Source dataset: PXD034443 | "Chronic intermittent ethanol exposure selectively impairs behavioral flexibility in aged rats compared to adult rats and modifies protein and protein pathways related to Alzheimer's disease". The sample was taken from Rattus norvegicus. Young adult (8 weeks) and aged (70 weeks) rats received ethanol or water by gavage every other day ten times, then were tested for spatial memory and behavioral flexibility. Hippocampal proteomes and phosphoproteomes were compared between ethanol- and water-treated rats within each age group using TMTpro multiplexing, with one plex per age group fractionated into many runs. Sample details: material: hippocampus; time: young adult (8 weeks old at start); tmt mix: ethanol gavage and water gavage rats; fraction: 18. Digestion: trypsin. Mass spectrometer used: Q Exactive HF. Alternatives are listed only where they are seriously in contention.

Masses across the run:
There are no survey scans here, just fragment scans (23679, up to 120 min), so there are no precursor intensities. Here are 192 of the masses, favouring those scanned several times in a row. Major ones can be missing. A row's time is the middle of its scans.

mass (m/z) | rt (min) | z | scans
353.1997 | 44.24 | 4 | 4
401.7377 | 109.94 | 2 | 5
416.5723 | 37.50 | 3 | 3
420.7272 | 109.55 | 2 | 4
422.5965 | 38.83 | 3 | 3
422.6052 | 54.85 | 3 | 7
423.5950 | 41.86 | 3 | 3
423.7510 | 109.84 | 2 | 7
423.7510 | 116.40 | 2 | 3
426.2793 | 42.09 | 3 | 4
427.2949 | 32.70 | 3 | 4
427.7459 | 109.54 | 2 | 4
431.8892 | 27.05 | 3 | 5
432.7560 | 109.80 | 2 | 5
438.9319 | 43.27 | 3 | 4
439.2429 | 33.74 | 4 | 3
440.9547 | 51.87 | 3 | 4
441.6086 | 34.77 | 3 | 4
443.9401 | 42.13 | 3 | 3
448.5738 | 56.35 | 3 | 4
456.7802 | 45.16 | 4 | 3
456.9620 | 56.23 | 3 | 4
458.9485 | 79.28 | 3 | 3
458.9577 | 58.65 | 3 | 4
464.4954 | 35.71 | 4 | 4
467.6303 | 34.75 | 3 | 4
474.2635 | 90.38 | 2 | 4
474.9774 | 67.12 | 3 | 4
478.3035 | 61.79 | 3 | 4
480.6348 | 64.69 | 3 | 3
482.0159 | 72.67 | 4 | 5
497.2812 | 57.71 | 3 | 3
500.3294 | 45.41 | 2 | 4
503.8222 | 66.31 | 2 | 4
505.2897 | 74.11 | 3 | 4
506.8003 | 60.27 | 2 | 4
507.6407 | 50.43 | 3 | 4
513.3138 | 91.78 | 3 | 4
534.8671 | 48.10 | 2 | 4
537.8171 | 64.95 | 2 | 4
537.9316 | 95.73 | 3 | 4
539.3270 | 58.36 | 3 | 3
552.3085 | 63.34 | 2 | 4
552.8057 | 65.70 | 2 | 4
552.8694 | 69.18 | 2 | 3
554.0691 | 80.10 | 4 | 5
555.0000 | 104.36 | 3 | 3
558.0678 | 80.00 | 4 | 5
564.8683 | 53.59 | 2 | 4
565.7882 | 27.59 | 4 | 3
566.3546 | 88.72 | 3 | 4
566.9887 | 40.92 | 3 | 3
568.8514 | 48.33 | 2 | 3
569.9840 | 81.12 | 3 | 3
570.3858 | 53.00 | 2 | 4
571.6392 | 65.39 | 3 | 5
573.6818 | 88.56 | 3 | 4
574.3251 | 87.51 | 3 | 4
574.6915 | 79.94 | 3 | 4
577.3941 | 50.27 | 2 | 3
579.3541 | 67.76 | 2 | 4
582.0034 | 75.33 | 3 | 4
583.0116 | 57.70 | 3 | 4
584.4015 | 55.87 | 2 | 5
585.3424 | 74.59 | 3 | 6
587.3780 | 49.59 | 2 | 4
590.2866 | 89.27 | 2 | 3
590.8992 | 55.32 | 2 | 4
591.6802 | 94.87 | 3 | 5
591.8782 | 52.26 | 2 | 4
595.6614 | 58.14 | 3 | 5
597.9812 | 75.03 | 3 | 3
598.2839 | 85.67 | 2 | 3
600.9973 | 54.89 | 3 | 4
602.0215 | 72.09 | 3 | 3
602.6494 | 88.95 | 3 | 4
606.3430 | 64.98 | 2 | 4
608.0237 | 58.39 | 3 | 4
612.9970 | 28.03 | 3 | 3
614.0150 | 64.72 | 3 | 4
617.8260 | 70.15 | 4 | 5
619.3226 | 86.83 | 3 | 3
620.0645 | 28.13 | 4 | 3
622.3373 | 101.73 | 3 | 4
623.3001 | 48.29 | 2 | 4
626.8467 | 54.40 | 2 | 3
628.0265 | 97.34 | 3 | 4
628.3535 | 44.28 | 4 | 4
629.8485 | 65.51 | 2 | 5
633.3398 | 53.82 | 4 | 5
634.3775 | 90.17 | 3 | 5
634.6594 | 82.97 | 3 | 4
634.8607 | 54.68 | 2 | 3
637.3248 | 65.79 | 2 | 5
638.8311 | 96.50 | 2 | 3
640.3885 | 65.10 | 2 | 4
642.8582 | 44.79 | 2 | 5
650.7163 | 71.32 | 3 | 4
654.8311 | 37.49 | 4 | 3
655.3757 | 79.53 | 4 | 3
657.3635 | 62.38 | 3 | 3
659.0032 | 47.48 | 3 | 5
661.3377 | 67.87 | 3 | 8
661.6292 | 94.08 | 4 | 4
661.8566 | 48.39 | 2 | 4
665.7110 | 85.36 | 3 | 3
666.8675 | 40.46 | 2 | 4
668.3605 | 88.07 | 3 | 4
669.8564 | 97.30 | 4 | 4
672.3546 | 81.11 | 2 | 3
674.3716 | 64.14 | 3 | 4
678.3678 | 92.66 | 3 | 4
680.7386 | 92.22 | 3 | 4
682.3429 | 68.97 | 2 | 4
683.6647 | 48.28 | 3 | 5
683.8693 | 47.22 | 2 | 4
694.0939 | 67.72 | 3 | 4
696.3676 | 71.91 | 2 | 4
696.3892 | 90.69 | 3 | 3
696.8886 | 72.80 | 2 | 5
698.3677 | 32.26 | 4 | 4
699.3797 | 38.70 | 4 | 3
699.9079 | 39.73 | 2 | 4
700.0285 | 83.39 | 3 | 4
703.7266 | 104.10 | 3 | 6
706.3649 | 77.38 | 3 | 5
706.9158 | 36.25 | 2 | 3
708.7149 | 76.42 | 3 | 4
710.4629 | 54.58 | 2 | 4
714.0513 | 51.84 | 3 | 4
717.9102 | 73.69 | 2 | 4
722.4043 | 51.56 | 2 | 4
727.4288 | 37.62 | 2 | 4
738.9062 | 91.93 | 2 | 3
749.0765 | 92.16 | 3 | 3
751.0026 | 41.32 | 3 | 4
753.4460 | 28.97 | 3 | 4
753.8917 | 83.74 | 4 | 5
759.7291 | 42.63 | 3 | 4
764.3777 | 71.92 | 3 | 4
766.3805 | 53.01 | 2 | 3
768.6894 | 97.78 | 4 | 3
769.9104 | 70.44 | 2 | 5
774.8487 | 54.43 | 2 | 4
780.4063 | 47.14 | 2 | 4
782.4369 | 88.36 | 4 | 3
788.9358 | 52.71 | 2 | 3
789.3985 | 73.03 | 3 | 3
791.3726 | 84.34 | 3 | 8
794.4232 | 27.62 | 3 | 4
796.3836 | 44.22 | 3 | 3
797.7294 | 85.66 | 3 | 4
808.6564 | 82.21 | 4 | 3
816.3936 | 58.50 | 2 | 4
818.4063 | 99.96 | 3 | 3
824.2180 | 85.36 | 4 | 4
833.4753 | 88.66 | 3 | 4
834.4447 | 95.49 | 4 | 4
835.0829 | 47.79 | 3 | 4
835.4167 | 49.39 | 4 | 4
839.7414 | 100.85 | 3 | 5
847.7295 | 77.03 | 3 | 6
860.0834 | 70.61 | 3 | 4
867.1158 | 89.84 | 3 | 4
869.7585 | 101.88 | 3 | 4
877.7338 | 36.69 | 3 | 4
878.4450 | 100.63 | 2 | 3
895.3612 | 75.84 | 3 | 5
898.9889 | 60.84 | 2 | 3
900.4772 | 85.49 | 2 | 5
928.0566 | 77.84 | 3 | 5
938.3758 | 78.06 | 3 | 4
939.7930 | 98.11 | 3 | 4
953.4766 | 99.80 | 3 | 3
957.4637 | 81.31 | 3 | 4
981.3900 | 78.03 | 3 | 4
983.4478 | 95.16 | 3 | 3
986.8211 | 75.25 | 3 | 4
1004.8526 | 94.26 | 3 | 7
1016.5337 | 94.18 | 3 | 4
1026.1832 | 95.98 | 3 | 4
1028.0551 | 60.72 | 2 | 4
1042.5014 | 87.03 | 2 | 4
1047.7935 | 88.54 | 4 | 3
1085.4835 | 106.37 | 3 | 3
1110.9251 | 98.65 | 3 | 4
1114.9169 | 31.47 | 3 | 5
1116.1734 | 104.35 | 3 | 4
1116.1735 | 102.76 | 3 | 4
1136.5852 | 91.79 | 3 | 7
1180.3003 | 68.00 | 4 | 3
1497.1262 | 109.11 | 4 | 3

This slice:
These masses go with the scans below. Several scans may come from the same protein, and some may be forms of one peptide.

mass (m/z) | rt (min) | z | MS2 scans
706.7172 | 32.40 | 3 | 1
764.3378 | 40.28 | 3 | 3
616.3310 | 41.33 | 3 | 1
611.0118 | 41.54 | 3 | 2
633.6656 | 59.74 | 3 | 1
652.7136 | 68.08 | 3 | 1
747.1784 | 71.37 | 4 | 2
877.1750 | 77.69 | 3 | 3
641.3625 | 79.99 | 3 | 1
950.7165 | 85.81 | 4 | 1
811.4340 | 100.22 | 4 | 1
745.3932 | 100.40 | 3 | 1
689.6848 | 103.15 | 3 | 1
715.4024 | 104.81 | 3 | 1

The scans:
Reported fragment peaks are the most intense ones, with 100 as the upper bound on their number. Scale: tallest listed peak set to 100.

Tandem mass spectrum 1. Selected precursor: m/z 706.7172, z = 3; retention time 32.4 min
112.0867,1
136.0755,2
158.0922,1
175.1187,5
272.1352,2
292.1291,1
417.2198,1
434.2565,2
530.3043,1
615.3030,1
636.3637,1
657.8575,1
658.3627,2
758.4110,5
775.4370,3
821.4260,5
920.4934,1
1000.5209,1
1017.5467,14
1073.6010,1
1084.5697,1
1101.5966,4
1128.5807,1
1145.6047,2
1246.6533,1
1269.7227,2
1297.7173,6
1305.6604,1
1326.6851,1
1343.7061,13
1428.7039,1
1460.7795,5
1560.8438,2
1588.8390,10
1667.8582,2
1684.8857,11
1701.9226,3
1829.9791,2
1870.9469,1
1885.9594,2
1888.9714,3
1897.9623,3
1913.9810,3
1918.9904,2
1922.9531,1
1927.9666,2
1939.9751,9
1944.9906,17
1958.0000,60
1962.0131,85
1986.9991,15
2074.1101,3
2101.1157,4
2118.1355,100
Best match: (+304.21)-EGQRPTQPVYQIQNR - 99%
Identified fragments:
  112.0867 imm. R-17
  136.0755 imm. Y
  158.0922 y1-17
  175.1187 y1
  272.1352 y2-17
  417.2198 y3
  434.2565 b1
  530.3043 y4
  658.3627 y5
  758.4110 b4-17
  775.4370 b4
  821.4260 y6
  920.4934 y7
  1000.5209 y8-17
  1017.5467 y8
  1073.6010 a7
  1084.5697 b7-17
  1101.5966 b7
  1128.5807 y9-17
  1145.6047 y9
  1246.6533 y10
  1269.7227 a9
  1297.7173 b9
  1326.6851 y11-17
  1343.7061 y11
  1460.7795 b10
  1560.8438 a11
  1588.8390 b11
  1667.8582 y14-17
  1684.8857 y14
  1701.9226 b12
  1829.9791 b13
  2118.1355 precursor

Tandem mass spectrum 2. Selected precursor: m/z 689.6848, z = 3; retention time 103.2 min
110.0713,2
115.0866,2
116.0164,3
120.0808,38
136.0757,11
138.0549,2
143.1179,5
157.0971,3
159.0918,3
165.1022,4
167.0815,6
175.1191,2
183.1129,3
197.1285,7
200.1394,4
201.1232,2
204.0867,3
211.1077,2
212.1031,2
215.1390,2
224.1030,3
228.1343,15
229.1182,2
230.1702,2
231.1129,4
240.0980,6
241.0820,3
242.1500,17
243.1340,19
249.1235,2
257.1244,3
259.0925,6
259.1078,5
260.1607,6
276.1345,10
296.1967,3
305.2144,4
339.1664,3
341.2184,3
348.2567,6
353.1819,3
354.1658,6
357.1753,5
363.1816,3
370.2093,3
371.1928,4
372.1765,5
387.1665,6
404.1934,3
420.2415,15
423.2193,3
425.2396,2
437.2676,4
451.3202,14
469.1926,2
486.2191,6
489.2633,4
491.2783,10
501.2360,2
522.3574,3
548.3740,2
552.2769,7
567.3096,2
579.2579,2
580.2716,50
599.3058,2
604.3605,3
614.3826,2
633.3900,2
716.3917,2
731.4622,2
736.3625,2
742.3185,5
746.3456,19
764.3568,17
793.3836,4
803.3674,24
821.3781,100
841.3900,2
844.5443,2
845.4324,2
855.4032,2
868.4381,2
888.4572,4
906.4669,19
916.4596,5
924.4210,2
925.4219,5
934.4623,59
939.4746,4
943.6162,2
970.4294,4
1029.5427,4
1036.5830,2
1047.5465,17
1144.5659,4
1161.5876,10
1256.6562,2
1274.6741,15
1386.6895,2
Best match: (+304.21)-DC(+57.02)PSGILNLEEFQQL - 99%
Identified fragments:
  120.0808 imm. F
  200.1394 int LN-28
  228.1343 int LN
  241.0820 int EE-18
  242.1500 y2-18
  243.1340 y2-17
  257.1244 int QQ
  259.0925 int EE
  260.1607 y2
  276.1345 int FQ
  305.2144 whole tag
  339.1664 int NLE-18
  341.2184 int ILN
  354.1658 int LEE-18
  357.1753 int NLE
  370.2093 y3-18
  371.1928 y3-17
  372.1765 int LEE
  404.1934 int FQQ
  420.2415 b1
  486.2191 int NLEE
  552.2769 a2
  580.2716 b2
  736.3625 a4
  746.3456 b4-18
  764.3568 b4
  793.3836 a5
  803.3674 b5-18
  821.3781 b5
  906.4669 a6
  916.4596 b6-18
  934.4623 b6
  1029.5427 b7-18
  1047.5465 b7
  1144.5659 b8-17
  1161.5876 b8
  1256.6562 b9-18
  1274.6741 b9
  1386.6895 b10-17

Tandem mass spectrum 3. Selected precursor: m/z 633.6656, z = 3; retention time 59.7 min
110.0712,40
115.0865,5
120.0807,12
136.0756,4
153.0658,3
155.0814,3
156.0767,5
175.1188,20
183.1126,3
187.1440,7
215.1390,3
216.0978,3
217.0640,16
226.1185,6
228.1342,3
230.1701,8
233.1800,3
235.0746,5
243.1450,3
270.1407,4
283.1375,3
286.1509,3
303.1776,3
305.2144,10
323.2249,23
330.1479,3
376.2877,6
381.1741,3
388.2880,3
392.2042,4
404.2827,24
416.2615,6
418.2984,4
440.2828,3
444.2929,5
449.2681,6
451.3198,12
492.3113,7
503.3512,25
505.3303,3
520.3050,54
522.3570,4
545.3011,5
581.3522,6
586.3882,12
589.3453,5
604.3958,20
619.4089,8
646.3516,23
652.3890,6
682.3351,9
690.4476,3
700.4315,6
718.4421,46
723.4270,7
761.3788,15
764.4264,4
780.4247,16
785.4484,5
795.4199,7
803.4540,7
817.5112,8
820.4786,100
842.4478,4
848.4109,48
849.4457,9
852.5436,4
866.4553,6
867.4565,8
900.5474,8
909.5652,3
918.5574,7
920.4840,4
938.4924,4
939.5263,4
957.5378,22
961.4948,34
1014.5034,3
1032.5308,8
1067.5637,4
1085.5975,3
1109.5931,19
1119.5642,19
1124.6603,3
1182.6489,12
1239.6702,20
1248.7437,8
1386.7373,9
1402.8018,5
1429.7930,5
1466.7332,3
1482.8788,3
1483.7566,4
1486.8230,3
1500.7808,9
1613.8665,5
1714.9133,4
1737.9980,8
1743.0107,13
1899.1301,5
Best match: (+304.21)-SGAIM(+15.99)SALSDTEIQR - 99%
Identified fragments:
  175.1188 y1
  286.1509 y2-17
  303.1776 y2
  305.2144 whole tag
  416.2615 y3
  449.2681 b2
  492.3113 a3
  520.3050 b3
  545.3011 y4
  646.3516 y5
  761.3788 y6
  780.4247 b5
  803.4540 b6-64
  848.4109 y7
  849.4457 b6-18
  867.4565 b6
  920.4840 b7-18
  938.4924 b7
  961.4948 y8
  1032.5308 y9
  1119.5642 y10

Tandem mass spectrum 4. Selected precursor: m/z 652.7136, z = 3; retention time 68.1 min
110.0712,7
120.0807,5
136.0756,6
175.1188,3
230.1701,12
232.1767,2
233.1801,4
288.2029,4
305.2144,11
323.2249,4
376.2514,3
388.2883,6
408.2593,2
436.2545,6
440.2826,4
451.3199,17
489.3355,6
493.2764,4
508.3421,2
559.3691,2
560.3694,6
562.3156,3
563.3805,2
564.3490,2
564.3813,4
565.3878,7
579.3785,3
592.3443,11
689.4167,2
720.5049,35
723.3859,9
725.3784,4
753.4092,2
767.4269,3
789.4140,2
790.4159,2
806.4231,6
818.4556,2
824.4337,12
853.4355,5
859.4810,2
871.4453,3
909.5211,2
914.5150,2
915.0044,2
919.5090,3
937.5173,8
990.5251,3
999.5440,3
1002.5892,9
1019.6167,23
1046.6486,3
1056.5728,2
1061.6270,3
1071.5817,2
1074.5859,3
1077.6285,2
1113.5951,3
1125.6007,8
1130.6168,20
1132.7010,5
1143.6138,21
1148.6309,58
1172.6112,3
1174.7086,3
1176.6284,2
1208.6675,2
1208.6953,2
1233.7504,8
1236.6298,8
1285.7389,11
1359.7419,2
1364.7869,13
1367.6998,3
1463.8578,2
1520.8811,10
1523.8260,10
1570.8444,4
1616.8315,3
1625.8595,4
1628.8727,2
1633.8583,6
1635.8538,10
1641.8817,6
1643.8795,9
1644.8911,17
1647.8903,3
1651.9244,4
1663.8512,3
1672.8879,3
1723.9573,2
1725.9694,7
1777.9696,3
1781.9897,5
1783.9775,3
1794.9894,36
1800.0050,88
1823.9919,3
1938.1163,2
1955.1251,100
Best match: (+304.21)-MGVMTLPSDLRK(+304.21) - 99%
Identified fragments:
  305.2144 whole tag
  408.2593 a1
  436.2545 b1
  451.3199 y1
  493.2764 b2
  564.3490 a3
  592.3443 b3
  720.5049 y3
  723.3859 b4
  753.4092 b11^2
  806.4231 b5-18
  824.4337 b5
  909.5211 a6
  919.5090 b6-18
  937.5173 b6
  1002.5892 y6-17
  1019.6167 y6
  1132.7010 y7
  1233.7504 y8
  1236.6298 b9
  1364.7869 y9
  1463.8578 y10
  1520.8811 y11

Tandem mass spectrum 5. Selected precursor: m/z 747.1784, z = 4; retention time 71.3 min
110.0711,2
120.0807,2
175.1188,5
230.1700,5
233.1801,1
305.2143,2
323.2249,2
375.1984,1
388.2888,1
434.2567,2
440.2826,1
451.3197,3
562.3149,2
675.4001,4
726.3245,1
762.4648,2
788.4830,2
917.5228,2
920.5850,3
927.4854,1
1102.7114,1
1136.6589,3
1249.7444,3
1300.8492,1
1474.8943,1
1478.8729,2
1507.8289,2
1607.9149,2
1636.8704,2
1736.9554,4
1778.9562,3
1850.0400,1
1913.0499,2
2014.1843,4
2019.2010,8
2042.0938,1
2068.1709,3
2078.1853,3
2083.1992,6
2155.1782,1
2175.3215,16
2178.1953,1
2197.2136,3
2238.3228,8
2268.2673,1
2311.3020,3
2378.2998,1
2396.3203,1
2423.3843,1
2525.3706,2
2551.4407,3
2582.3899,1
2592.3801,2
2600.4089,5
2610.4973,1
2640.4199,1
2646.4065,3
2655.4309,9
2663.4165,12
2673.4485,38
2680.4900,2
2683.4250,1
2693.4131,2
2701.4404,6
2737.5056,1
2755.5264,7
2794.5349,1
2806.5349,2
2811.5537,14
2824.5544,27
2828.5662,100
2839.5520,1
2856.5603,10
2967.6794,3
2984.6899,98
Best match: (+304.21)-EQLLEK(+304.21)EEEISELK(+304.21)AER - 90%
Identified fragments:
  175.1188 y1
  305.2143 whole tag
  375.1984 y3
  434.2567 b1
  562.3149 b2
  675.4001 b3
  788.4830 b4
  917.5228 b5
  920.5850 y5
  1136.6589 y7
  1249.7444 y8
  1478.8729 b7
  1507.8289 y10
  1607.9149 b8
  1636.8704 y11
  1736.9554 b9
  1850.0400 b10
  2311.3020 y14
  2794.5349 b16-17

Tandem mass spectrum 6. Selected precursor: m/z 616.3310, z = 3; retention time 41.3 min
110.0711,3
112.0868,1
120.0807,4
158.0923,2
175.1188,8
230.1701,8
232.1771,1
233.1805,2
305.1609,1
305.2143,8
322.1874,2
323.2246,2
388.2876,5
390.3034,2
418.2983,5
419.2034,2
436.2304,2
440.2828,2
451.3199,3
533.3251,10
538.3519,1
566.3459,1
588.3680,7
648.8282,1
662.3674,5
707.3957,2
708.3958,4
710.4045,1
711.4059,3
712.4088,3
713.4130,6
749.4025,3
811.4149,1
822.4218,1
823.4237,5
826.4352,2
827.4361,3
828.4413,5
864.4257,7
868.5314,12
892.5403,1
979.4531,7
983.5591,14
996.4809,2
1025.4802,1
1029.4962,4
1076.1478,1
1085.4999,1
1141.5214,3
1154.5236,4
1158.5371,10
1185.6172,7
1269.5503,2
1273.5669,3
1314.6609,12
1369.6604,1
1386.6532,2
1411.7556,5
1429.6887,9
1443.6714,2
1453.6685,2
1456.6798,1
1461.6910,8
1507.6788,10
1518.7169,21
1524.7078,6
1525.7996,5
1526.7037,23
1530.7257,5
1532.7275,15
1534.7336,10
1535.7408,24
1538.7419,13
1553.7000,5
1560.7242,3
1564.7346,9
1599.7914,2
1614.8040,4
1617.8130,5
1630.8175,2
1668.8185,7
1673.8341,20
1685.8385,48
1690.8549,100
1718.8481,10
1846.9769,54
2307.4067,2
Best match: (+304.21)-LDESDDK(+304.21)NFR - 99%
Identified fragments:
  112.0868 imm. R-17
  120.0807 imm. F
  158.0923 y1-17
  175.1188 y1
  305.1609 y2-17
  305.2143 whole tag
  322.1874 y2
  390.3034 a1
  418.2983 b1
  419.2034 y3-17
  436.2304 y3
  533.3251 b2
  648.8282 y8-18^2
  662.3674 b3
  749.4025 b4
  864.4257 b5
  868.5314 y4
  979.4531 b6
  983.5591 y5
  1185.6172 y7
  1314.6609 y8
  1411.7556 b7
  1429.6887 y9
  1525.7996 b8
  1846.9769 precursor

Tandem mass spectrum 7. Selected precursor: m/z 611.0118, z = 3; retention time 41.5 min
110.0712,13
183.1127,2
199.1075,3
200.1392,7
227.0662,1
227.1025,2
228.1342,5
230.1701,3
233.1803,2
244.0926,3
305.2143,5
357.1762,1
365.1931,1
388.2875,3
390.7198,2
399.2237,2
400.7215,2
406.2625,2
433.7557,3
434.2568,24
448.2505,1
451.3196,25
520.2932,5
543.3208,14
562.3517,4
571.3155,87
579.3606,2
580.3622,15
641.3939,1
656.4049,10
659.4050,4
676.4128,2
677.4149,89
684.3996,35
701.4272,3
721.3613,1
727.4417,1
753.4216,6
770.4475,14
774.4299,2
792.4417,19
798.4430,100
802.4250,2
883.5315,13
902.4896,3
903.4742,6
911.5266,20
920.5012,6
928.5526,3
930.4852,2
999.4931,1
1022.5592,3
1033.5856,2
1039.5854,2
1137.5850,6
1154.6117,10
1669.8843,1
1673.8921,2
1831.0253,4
Best match: (+304.21)-EHLNIQDPEK(+304.21) - 99%
Identified fragments:
  110.0712 imm. H
  199.1075 int PE-28
  200.1392 int LN-28
  227.1025 int PE
  228.1342 int LN
  244.0926 int QD
  305.2143 whole tag
  357.1762 int IQD
  365.1931 int HLN
  390.7198 b4-18^2
  406.2625 a1
  434.2568 b1
  451.3196 y1
  520.2932 b6^2
  543.3208 a2
  562.3517 y2-18
  571.3155 b2
  580.3622 y2
  656.4049 a3
  659.4050 y3-18
  677.4149 y3
  684.3996 b3
  770.4475 a4
  774.4299 y4-18
  792.4417 y4
  798.4430 b4
  883.5315 a5
  902.4896 y5-18
  903.4742 y5-17
  911.5266 b5
  920.5012 y5
  1022.5592 b6-17
  1033.5856 y6
  1039.5854 b6
  1137.5850 b7-17
  1154.6117 b7
  1831.0253 precursor

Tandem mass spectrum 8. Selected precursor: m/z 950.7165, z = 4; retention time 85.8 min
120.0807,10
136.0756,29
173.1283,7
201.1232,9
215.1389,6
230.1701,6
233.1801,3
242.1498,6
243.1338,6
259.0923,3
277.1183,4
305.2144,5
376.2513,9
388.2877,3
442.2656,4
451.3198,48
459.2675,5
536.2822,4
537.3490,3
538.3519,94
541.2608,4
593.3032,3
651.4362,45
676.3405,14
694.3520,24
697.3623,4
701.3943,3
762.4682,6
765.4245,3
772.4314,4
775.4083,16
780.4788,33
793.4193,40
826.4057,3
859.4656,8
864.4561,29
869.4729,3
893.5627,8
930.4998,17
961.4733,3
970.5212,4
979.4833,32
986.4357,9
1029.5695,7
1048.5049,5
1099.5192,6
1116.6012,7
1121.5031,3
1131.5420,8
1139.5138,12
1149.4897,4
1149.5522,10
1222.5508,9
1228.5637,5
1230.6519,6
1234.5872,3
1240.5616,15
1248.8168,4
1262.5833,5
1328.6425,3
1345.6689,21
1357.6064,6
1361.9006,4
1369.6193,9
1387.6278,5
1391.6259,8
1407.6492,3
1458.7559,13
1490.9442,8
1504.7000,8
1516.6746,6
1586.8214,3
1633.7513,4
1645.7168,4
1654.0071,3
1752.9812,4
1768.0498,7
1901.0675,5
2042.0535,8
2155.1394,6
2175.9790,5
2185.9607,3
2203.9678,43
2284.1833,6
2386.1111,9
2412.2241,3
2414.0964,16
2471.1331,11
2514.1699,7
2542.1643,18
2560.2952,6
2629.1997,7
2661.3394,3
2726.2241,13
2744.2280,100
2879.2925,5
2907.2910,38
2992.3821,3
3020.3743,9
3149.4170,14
Best match: (+304.21)-AC(+57.02)GTVADC(+57.02)TFEELC(+57.02)ERPLGASDYLELSK(+304.21) - 99%
Identified fragments:
  120.0807 imm. F
  136.0756 imm. Y
  173.1283 int TV-28
  201.1232 int TV
  215.1389 int EL-28
  242.1498 int LGA
  243.1338 int EL
  259.0923 int EE
  277.1183 int FE
  305.2144 whole tag
  376.2513 b1
  451.3198 y1
  536.2822 b2
  538.3519 y2
  541.2608 int PLGASD
  593.3032 b3
  651.4362 y3
  676.3405 b4-18
  694.3520 b4
  762.4682 y4-18
  765.4245 a5
  775.4083 b5-18
  780.4788 y4
  793.4193 b5
  864.4561 b6
  893.5627 y5
  961.4733 b7-18
  979.4833 b7
  1121.5031 b8-18
  1139.5138 b8
  1222.5508 b9-18
  1240.5616 b9
  1262.5833 b20-18^2
  1369.6193 b10-18
  1387.6278 b10
  1516.6746 b11
  1645.7168 b12
  1752.9812 y13
  2042.0535 y15
  2155.1394 y16
  2175.9790 a16
  2185.9607 b16-18
  2203.9678 b16
  2284.1833 y17
  2386.1111 a18
  2414.0964 b18
  2471.1331 b19
  2514.1699 a20
  2542.1643 b20
  2560.2952 y19
  2629.1997 b21
  2661.3394 y20
  2726.2241 b22-18
  2744.2280 b22
  2879.2925 a23
  2907.2910 b23
  2992.3821 a24
  3020.3743 b24
  3149.4170 b25

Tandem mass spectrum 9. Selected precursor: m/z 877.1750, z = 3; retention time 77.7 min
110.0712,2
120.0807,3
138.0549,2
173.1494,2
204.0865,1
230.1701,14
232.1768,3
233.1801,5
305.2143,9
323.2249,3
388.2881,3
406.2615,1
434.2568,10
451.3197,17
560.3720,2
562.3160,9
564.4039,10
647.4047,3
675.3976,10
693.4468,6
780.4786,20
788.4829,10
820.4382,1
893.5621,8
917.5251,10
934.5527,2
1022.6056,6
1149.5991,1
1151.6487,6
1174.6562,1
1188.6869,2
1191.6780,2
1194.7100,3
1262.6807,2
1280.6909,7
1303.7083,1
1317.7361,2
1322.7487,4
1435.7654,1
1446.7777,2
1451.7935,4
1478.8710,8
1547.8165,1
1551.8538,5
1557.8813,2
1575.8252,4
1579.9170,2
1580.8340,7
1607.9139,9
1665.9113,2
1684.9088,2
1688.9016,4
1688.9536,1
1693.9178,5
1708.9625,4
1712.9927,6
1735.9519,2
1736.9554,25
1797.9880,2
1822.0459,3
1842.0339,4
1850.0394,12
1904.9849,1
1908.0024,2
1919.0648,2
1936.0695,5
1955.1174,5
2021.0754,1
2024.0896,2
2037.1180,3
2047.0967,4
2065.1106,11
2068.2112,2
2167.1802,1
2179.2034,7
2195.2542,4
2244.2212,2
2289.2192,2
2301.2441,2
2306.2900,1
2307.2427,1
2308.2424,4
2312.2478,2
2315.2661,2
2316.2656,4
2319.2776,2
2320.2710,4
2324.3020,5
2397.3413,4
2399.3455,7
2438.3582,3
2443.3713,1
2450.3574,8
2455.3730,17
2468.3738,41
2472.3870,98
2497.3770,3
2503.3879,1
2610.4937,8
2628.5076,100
Relative to scan 5, this peptide measures about 356.18 Da lighter. Shared peaks include scan 5's b2, b3, b4, b5, b7, b8, b9 and b10. Shifted by that mass: scan 5's y5 to 564.4039 (y2 here), y7 to 780.4786 (y4 here), y8 to 893.5621 (y5 here), y10 to 1151.6487 (y7 here), y11 to 1280.6909 (y8 here).
Best match: (+304.21)-EQLLEK(+304.21)EEEISELK(+304.21) - 99%
Identified fragments:
  305.2143 whole tag
  406.2615 a1
  434.2568 b1
  451.3197 y1
  562.3160 b2
  564.4039 y2
  647.4047 a3
  675.3976 b3
  693.4468 y3
  780.4786 y4
  788.4829 b4
  820.4382 int EK(+304.21)EE
  893.5621 y5
  917.5251 b5
  1022.6056 y6
  1151.6487 y7
  1262.6807 y8-18
  1280.6909 y8
  1478.8710 b7
  1579.9170 a8
  1607.9139 b8
  1708.9625 a9
  1712.9927 y9
  1736.9554 b9
  1822.0459 a10
  1842.0339 y10
  1850.0394 b10
  1919.0648 b11-18
  1955.1174 y11
  2068.2112 y12
  2179.2034 b13

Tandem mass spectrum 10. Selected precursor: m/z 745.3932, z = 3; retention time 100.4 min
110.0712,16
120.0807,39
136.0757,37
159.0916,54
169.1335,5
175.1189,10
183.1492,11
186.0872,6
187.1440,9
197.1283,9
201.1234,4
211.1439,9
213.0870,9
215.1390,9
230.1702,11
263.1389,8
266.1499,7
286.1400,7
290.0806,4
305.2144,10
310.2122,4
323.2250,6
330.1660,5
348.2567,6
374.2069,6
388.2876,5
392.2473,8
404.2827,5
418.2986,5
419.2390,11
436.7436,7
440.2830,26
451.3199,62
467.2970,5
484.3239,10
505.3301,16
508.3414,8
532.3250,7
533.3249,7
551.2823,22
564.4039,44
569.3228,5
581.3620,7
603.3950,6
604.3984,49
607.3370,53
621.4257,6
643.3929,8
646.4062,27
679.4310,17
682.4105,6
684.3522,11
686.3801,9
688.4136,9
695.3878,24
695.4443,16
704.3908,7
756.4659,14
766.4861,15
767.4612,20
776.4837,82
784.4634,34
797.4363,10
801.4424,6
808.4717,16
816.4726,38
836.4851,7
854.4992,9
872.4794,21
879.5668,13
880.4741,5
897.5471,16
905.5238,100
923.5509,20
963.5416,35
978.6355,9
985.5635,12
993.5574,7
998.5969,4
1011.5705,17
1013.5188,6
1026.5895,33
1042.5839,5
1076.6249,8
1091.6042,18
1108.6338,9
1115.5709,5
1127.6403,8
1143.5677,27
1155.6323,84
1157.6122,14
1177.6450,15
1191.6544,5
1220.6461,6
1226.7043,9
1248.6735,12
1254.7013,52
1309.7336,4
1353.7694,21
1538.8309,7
Best match: (+304.21)-SIVYSC(+57.02)EWPLYLRPF - 99%
Identified fragments:
  120.0807 imm. F
  136.0757 imm. Y
  159.0916 imm. W
  263.1389 y2
  305.2144 whole tag
  374.2069 int PLY
  392.2473 b1
  419.2390 y3
  505.3301 b2
  532.3250 y4
  604.3984 b3
  643.3929 int PLYLR
  695.3878 y5
  767.4612 b4
  808.4717 y6
  836.4851 b5-18
  854.4992 b5
  905.5238 y7
  1091.6042 y8
  1115.5709 a7
  1143.5677 b7
  1220.6461 y9

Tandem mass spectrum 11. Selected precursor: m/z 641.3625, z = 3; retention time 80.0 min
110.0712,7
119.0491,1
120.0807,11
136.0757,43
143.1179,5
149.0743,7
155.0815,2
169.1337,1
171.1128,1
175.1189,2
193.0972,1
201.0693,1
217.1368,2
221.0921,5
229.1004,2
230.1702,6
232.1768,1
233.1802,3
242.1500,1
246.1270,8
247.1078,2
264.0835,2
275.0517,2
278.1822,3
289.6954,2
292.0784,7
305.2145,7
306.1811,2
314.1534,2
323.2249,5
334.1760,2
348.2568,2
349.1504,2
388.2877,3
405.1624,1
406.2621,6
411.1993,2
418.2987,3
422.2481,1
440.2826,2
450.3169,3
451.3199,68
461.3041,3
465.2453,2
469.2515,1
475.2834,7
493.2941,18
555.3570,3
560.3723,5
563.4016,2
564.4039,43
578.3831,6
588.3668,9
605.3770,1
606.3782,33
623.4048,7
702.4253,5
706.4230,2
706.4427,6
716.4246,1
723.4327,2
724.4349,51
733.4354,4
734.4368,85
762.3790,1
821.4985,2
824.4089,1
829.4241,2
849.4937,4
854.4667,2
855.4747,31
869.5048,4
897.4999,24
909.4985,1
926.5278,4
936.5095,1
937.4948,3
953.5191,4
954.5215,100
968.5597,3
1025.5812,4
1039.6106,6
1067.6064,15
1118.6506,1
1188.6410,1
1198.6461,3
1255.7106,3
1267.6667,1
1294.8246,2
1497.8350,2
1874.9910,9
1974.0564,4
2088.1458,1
Best match: (+304.21)-TSLQYGIMC(+57.02)LK(+304.21) - 99%
Identified fragments:
  136.0757 imm. Y
  143.1179 int GI-28
  171.1128 int GI
  193.0972 int YG-28
  221.0921 int YG
  242.1500 int LQ
  264.0835 int MC(+57.02)-28
  292.0784 int MC(+57.02)
  305.2145 whole tag
  334.1760 int YGI
  349.1504 int QYG
  405.1624 int IMC(+57.02)
  406.2621 b1
  451.3199 y1
  475.2834 b2-18
  493.2941 b2
  564.4039 y2
  578.3831 a3
  588.3668 b3-18
  606.3782 b3
  706.4230 y3-18
  706.4427 a4
  716.4246 b4-18
  724.4349 y3
  734.4368 b4
  855.4747 y4
  869.5048 a5
  897.4999 b5
  926.5278 a6
  936.5095 b6-18
  937.4948 b6-17
  954.5215 b6
  968.5597 y5
  1025.5812 y6
  1039.6106 a7
  1067.6064 b7
  1188.6410 y7
  1198.6461 b8

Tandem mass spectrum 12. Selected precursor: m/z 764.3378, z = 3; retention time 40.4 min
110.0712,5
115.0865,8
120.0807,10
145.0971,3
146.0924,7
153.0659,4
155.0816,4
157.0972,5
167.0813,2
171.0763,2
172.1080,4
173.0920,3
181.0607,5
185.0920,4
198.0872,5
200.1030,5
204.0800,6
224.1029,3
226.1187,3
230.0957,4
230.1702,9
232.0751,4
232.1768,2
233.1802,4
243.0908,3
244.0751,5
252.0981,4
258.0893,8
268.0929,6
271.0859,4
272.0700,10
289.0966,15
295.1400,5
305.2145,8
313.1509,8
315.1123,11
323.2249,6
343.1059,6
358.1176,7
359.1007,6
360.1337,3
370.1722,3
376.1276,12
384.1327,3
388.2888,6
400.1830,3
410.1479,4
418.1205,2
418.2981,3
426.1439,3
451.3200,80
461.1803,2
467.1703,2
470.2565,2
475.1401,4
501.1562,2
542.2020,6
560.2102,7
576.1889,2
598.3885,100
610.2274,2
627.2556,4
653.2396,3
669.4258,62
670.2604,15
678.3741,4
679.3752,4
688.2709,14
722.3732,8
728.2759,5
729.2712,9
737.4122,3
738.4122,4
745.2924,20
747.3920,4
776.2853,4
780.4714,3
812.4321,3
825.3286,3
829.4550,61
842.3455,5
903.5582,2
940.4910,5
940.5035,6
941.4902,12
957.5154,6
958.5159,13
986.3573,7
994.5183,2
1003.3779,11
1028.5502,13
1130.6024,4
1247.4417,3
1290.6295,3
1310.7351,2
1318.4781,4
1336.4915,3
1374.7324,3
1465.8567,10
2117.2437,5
Best match: QC(+57.02)SPSQGPC(+57.02)C(+57.02)TAQC(+57.02)AFK(+304.21) - 99%
Identified fragments:
  120.0807 imm. F
  145.0971 int TA-28
  155.0816 int GP
  157.0972 int SP-28
  167.0813 int SP-18
  172.1080 int AQ-28
  173.0920 int TA
  185.0920 int SP
  200.1030 int AQ
  204.0800 int C(+57.02)A-28
  230.0957 int PC(+57.02)-28
  232.0751 int C(+57.02)A
  258.0893 int PC(+57.02)
  271.0859 b2-18
  272.0700 b2-17
  289.0966 b2
  295.1400 int PSQ-18
  305.2145 whole tag
  313.1509 int PSQ
  315.1123 int GPC(+57.02)
  358.1176 b3-18
  359.1007 b3-17
  360.1337 int AQC(+57.02)
  370.1722 int PSQG
  376.1276 b3
  400.1830 int SPSQ
  418.1205 int PC(+57.02)C(+57.02)
  451.3200 y1
  461.1803 int C(+57.02)TAQ
  475.1401 int GPC(+57.02)C(+57.02)
  542.2020 b5-18
  560.2102 b5
  598.3885 y2
  627.2556 int PSQGPC(+57.02)
  669.4258 y3
  670.2604 b6-18
  688.2709 b6
  745.2924 b7
  812.4321 y4-17
  829.4550 y4
  842.3455 b8
  940.4910 y5-17
  957.5154 y5
  1028.5502 y6

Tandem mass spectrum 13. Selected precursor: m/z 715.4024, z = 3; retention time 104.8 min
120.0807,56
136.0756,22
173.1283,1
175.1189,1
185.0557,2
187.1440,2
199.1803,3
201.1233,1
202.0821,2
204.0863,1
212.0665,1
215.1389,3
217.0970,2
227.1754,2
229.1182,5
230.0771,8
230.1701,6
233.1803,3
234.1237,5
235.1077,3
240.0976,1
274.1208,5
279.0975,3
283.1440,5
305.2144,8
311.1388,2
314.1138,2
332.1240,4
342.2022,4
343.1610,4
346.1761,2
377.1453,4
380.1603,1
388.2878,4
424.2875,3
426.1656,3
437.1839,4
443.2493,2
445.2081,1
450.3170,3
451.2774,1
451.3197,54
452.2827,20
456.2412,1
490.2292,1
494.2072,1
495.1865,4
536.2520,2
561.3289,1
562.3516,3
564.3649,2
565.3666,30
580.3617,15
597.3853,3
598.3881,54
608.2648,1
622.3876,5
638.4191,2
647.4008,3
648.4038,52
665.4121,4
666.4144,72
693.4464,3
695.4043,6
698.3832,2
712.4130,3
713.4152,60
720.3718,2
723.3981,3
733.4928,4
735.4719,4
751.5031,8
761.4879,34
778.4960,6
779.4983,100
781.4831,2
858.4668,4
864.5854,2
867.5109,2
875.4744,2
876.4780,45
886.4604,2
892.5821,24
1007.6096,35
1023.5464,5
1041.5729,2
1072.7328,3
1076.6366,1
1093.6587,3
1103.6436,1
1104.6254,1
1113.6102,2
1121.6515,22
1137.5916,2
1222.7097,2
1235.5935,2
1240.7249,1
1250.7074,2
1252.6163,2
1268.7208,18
Best match: (+304.21)-FITLIDNFYDFK(+304.21) - 99%
Identified fragments:
  120.0807 imm. F
  136.0756 imm. Y
  187.1440 int IT-28
  199.1803 int LI-28
  201.1233 int ID-28
  202.0821 int DN-28
  215.1389 int IT
  227.1754 int LI
  229.1182 int ID
  230.0771 int DN
  279.0975 int YD
  283.1440 int FY-28
  305.2144 whole tag
  311.1388 int FY
  342.2022 int LID
  343.1610 int IDN
  377.1453 int DNF
  424.2875 a1
  426.1656 int FYD
  443.2493 int TLID
  451.3197 y1
  452.2827 b1
  490.2292 int IDNF
  565.3666 b2
  598.3881 y2
  638.4191 a3
  648.4038 b3-18
  666.4144 b3
  695.4043 y3-18
  713.4152 y3
  751.5031 a4
  761.4879 b4-18
  779.4983 b4
  858.4668 y4-18
  864.5854 a5
  876.4780 y4
  892.5821 b5
  1007.6096 b6
  1023.5464 y5
  1093.6587 a7
  1103.6436 b7-18
  1104.6254 b7-17
  1121.6515 b7
  1137.5916 y6
  1235.5935 y7-17
  1240.7249 a8
  1250.7074 b8-18
  1252.6163 y7
  1268.7208 b8

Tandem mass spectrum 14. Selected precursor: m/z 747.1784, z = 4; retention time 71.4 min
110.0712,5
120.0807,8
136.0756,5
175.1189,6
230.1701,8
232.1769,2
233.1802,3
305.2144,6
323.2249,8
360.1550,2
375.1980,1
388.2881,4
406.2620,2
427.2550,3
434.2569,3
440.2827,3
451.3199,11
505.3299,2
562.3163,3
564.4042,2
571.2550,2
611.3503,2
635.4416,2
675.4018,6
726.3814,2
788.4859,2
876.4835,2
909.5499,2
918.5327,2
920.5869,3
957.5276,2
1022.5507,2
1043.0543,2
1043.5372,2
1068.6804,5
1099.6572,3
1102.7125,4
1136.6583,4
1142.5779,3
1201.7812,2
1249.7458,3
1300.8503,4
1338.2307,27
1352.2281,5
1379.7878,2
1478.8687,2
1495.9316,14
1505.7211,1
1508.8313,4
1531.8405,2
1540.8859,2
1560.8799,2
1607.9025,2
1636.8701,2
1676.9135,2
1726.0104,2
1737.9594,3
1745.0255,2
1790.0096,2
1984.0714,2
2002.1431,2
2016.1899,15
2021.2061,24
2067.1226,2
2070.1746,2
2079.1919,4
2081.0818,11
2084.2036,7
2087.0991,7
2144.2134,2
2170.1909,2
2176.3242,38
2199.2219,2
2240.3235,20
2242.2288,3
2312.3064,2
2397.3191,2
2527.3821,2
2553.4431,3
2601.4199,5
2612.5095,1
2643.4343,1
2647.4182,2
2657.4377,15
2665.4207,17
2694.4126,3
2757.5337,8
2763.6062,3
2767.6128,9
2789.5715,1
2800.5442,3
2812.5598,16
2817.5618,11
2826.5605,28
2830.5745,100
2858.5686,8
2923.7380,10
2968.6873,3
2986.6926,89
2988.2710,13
The same precursor as scan 5 and at about the same time. Shared peaks include that scan's b7, b8, y1, y3, y5, y7, y8 and y11.
Best match: (+304.21)-EQLLEK(+304.21)EEEISELK(+304.21)AER - 90%
Identified fragments:
  175.1189 y1
  305.2144 whole tag
  375.1980 y3
  406.2620 a1
  434.2569 b1
  562.3163 b2
  675.4018 b3
  788.4859 b4
  920.5869 y5
  1136.6583 y7
  1249.7458 y8
  1478.8687 b7
  1607.9025 b8
  1636.8701 y11

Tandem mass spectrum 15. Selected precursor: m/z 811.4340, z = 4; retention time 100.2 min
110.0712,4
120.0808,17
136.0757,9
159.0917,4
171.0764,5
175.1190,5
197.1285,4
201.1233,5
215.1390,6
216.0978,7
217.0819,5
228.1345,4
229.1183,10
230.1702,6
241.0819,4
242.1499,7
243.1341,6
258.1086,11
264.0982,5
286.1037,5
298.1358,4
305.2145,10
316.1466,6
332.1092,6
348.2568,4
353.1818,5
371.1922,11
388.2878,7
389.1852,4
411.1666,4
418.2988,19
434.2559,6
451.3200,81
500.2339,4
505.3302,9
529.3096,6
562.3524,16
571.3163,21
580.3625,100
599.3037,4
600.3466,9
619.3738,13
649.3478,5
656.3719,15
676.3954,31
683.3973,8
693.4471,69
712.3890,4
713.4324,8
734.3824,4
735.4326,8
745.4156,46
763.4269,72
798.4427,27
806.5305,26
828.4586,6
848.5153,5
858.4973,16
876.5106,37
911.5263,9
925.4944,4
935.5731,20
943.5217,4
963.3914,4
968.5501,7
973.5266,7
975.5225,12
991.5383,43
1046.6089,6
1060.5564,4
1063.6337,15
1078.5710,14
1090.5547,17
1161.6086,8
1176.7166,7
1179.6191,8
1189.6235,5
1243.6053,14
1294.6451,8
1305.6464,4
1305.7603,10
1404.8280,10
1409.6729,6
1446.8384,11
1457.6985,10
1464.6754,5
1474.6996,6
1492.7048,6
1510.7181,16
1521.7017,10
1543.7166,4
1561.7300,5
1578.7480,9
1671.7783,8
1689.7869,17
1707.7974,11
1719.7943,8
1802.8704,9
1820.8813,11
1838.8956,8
Best match: (+304.21)-LSNGSIDSTDDTSQIVELQELLEK(+304.21) - 99%
Identified fragments:
  201.1233 int SI
  215.1390 int EL-28
  216.0978 int SQ
  217.0819 int TD
  229.1183 int ID
  242.1499 int QI
  243.1341 int EL
  258.1086 int QE
  305.2145 whole tag
  332.1092 int TDD
  353.1818 int ELQ-18
  371.1922 int ELQ
  418.2988 b1
  451.3200 y1
  500.2339 int ELQE
  505.3302 b2
  562.3524 y2-18
  580.3625 y2
  619.3738 b3
  676.3954 b4
  693.4471 y3
  735.4326 a5
  745.4156 b5-18
  763.4269 b5
  806.5305 y4
  848.5153 a6
  858.4973 b6-18
  876.5106 b6
  935.5731 y5
  973.5266 b7-18
  991.5383 b7
  1046.6089 y6-17
  1060.5564 b8-18
  1063.6337 y6
  1078.5710 b8
  1161.6086 b9-18
  1176.7166 y7
  1179.6191 b9
  1294.6451 b10
  1305.7603 y8
  1404.8280 y9
  1409.6729 b11
  1492.7048 b12-18
  1510.7181 b12
  1707.7974 b14-18
  1820.8813 b15-18
  1838.8956 b15

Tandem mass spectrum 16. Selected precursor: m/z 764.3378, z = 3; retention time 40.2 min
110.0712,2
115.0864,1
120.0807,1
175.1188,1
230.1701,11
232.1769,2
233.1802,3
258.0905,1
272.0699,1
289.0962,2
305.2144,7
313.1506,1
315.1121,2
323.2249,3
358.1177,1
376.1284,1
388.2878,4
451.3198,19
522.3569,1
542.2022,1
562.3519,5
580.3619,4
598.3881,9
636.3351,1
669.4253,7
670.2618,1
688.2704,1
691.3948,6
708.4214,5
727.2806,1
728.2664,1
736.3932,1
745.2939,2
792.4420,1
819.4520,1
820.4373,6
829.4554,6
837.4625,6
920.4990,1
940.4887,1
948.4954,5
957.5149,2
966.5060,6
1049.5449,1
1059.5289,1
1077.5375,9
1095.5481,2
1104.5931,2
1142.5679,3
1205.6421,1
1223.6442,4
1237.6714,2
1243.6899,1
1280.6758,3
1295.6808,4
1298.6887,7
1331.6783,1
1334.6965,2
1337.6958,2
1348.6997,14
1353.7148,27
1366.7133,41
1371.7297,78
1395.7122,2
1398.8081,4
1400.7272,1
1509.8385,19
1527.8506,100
Same precursor as scan 12 and at about the same time. Shared peaks include that scan's b3, b6, b7, y1, y2, y3, y4 and y5.
Best match: QC(+57.02)SPSQGPC(+57.02)C(+57.02)TAQC(+57.02)AFK(+304.21) - 90%
Identified fragments:
  120.0807 imm. F
  272.0699 b2-17
  289.0962 b2
  305.2144 whole tag
  358.1177 b3-18
  376.1284 b3
  451.3198 y1
  542.2022 b5-18
  598.3881 y2
  669.4253 y3
  670.2618 b6-18
  688.2704 b6
  727.2806 b7-18
  728.2664 b7-17
  745.2939 b7
  829.4554 y4
  940.4887 y5-17
  957.5149 y5

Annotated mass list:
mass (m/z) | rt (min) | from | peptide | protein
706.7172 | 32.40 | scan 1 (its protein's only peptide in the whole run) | (+304.21)-EGQRPTQPVYQIQNR | Smg9 (rests on one peptide)
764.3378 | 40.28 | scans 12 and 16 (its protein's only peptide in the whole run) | QC(+57.02)SPSQGPC(+57.02)C(+57.02)TAQC(+57.02)AFK(+304.21) | Adam10 (rests on one peptide)
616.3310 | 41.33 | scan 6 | (+304.21)-LDESDDK(+304.21)NFR | Ppfia2
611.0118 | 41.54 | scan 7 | (+304.21)-EHLNIQDPEK(+304.21) | Vipas39
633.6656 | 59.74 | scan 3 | (+304.21)-SGAIM(+15.99)SALSDTEIQR | Ppfia2
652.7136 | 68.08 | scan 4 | (+304.21)-MGVMTLPSDLRK(+304.21) | Ppfia2
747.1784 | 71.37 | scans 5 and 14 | (+304.21)-EQLLEK(+304.21)EEEISELK(+304.21)AER | Ppfia2
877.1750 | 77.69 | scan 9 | (+304.21)-EQLLEK(+304.21)EEEISELK(+304.21) | Ppfia2
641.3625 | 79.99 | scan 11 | (+304.21)-TSLQYGIMC(+57.02)LK(+304.21) | Ppfia2
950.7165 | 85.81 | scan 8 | (+304.21)-AC(+57.02)GTVADC(+57.02)TFEELC(+57.02)ERPLGASDYLELSK(+304.21) | Afg1l
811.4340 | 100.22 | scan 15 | (+304.21)-LSNGSIDSTDDTSQIVELQELLEK(+304.21) | Ppfia2
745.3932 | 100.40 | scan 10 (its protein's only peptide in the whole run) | (+304.21)-SIVYSC(+57.02)EWPLYLRPF | Gla (rests on one peptide)
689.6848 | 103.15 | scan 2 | (+304.21)-DC(+57.02)PSGILNLEEFQQL | Hpcal4
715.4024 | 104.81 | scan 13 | (+304.21)-FITLIDNFYDFK(+304.21) | Afg1l

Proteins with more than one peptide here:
- Scans 3, 4, 5, 6, 9, 11, 14 and 15: 7 peptides of PTPRF interacting protein alpha 2 (Ppfia2, A0ABK0LRL6). These scans cover residues 41-57, 182-205, 665-676, 856-870, 1001-1011 and 1112-1121 of its 1186 residues.
- Scans 8 and 13: 2 peptides of AFG1-like ATPase (Afg1l, Q32PX9). These scans cover residues 339-366 and 390-401 of its 480 residues.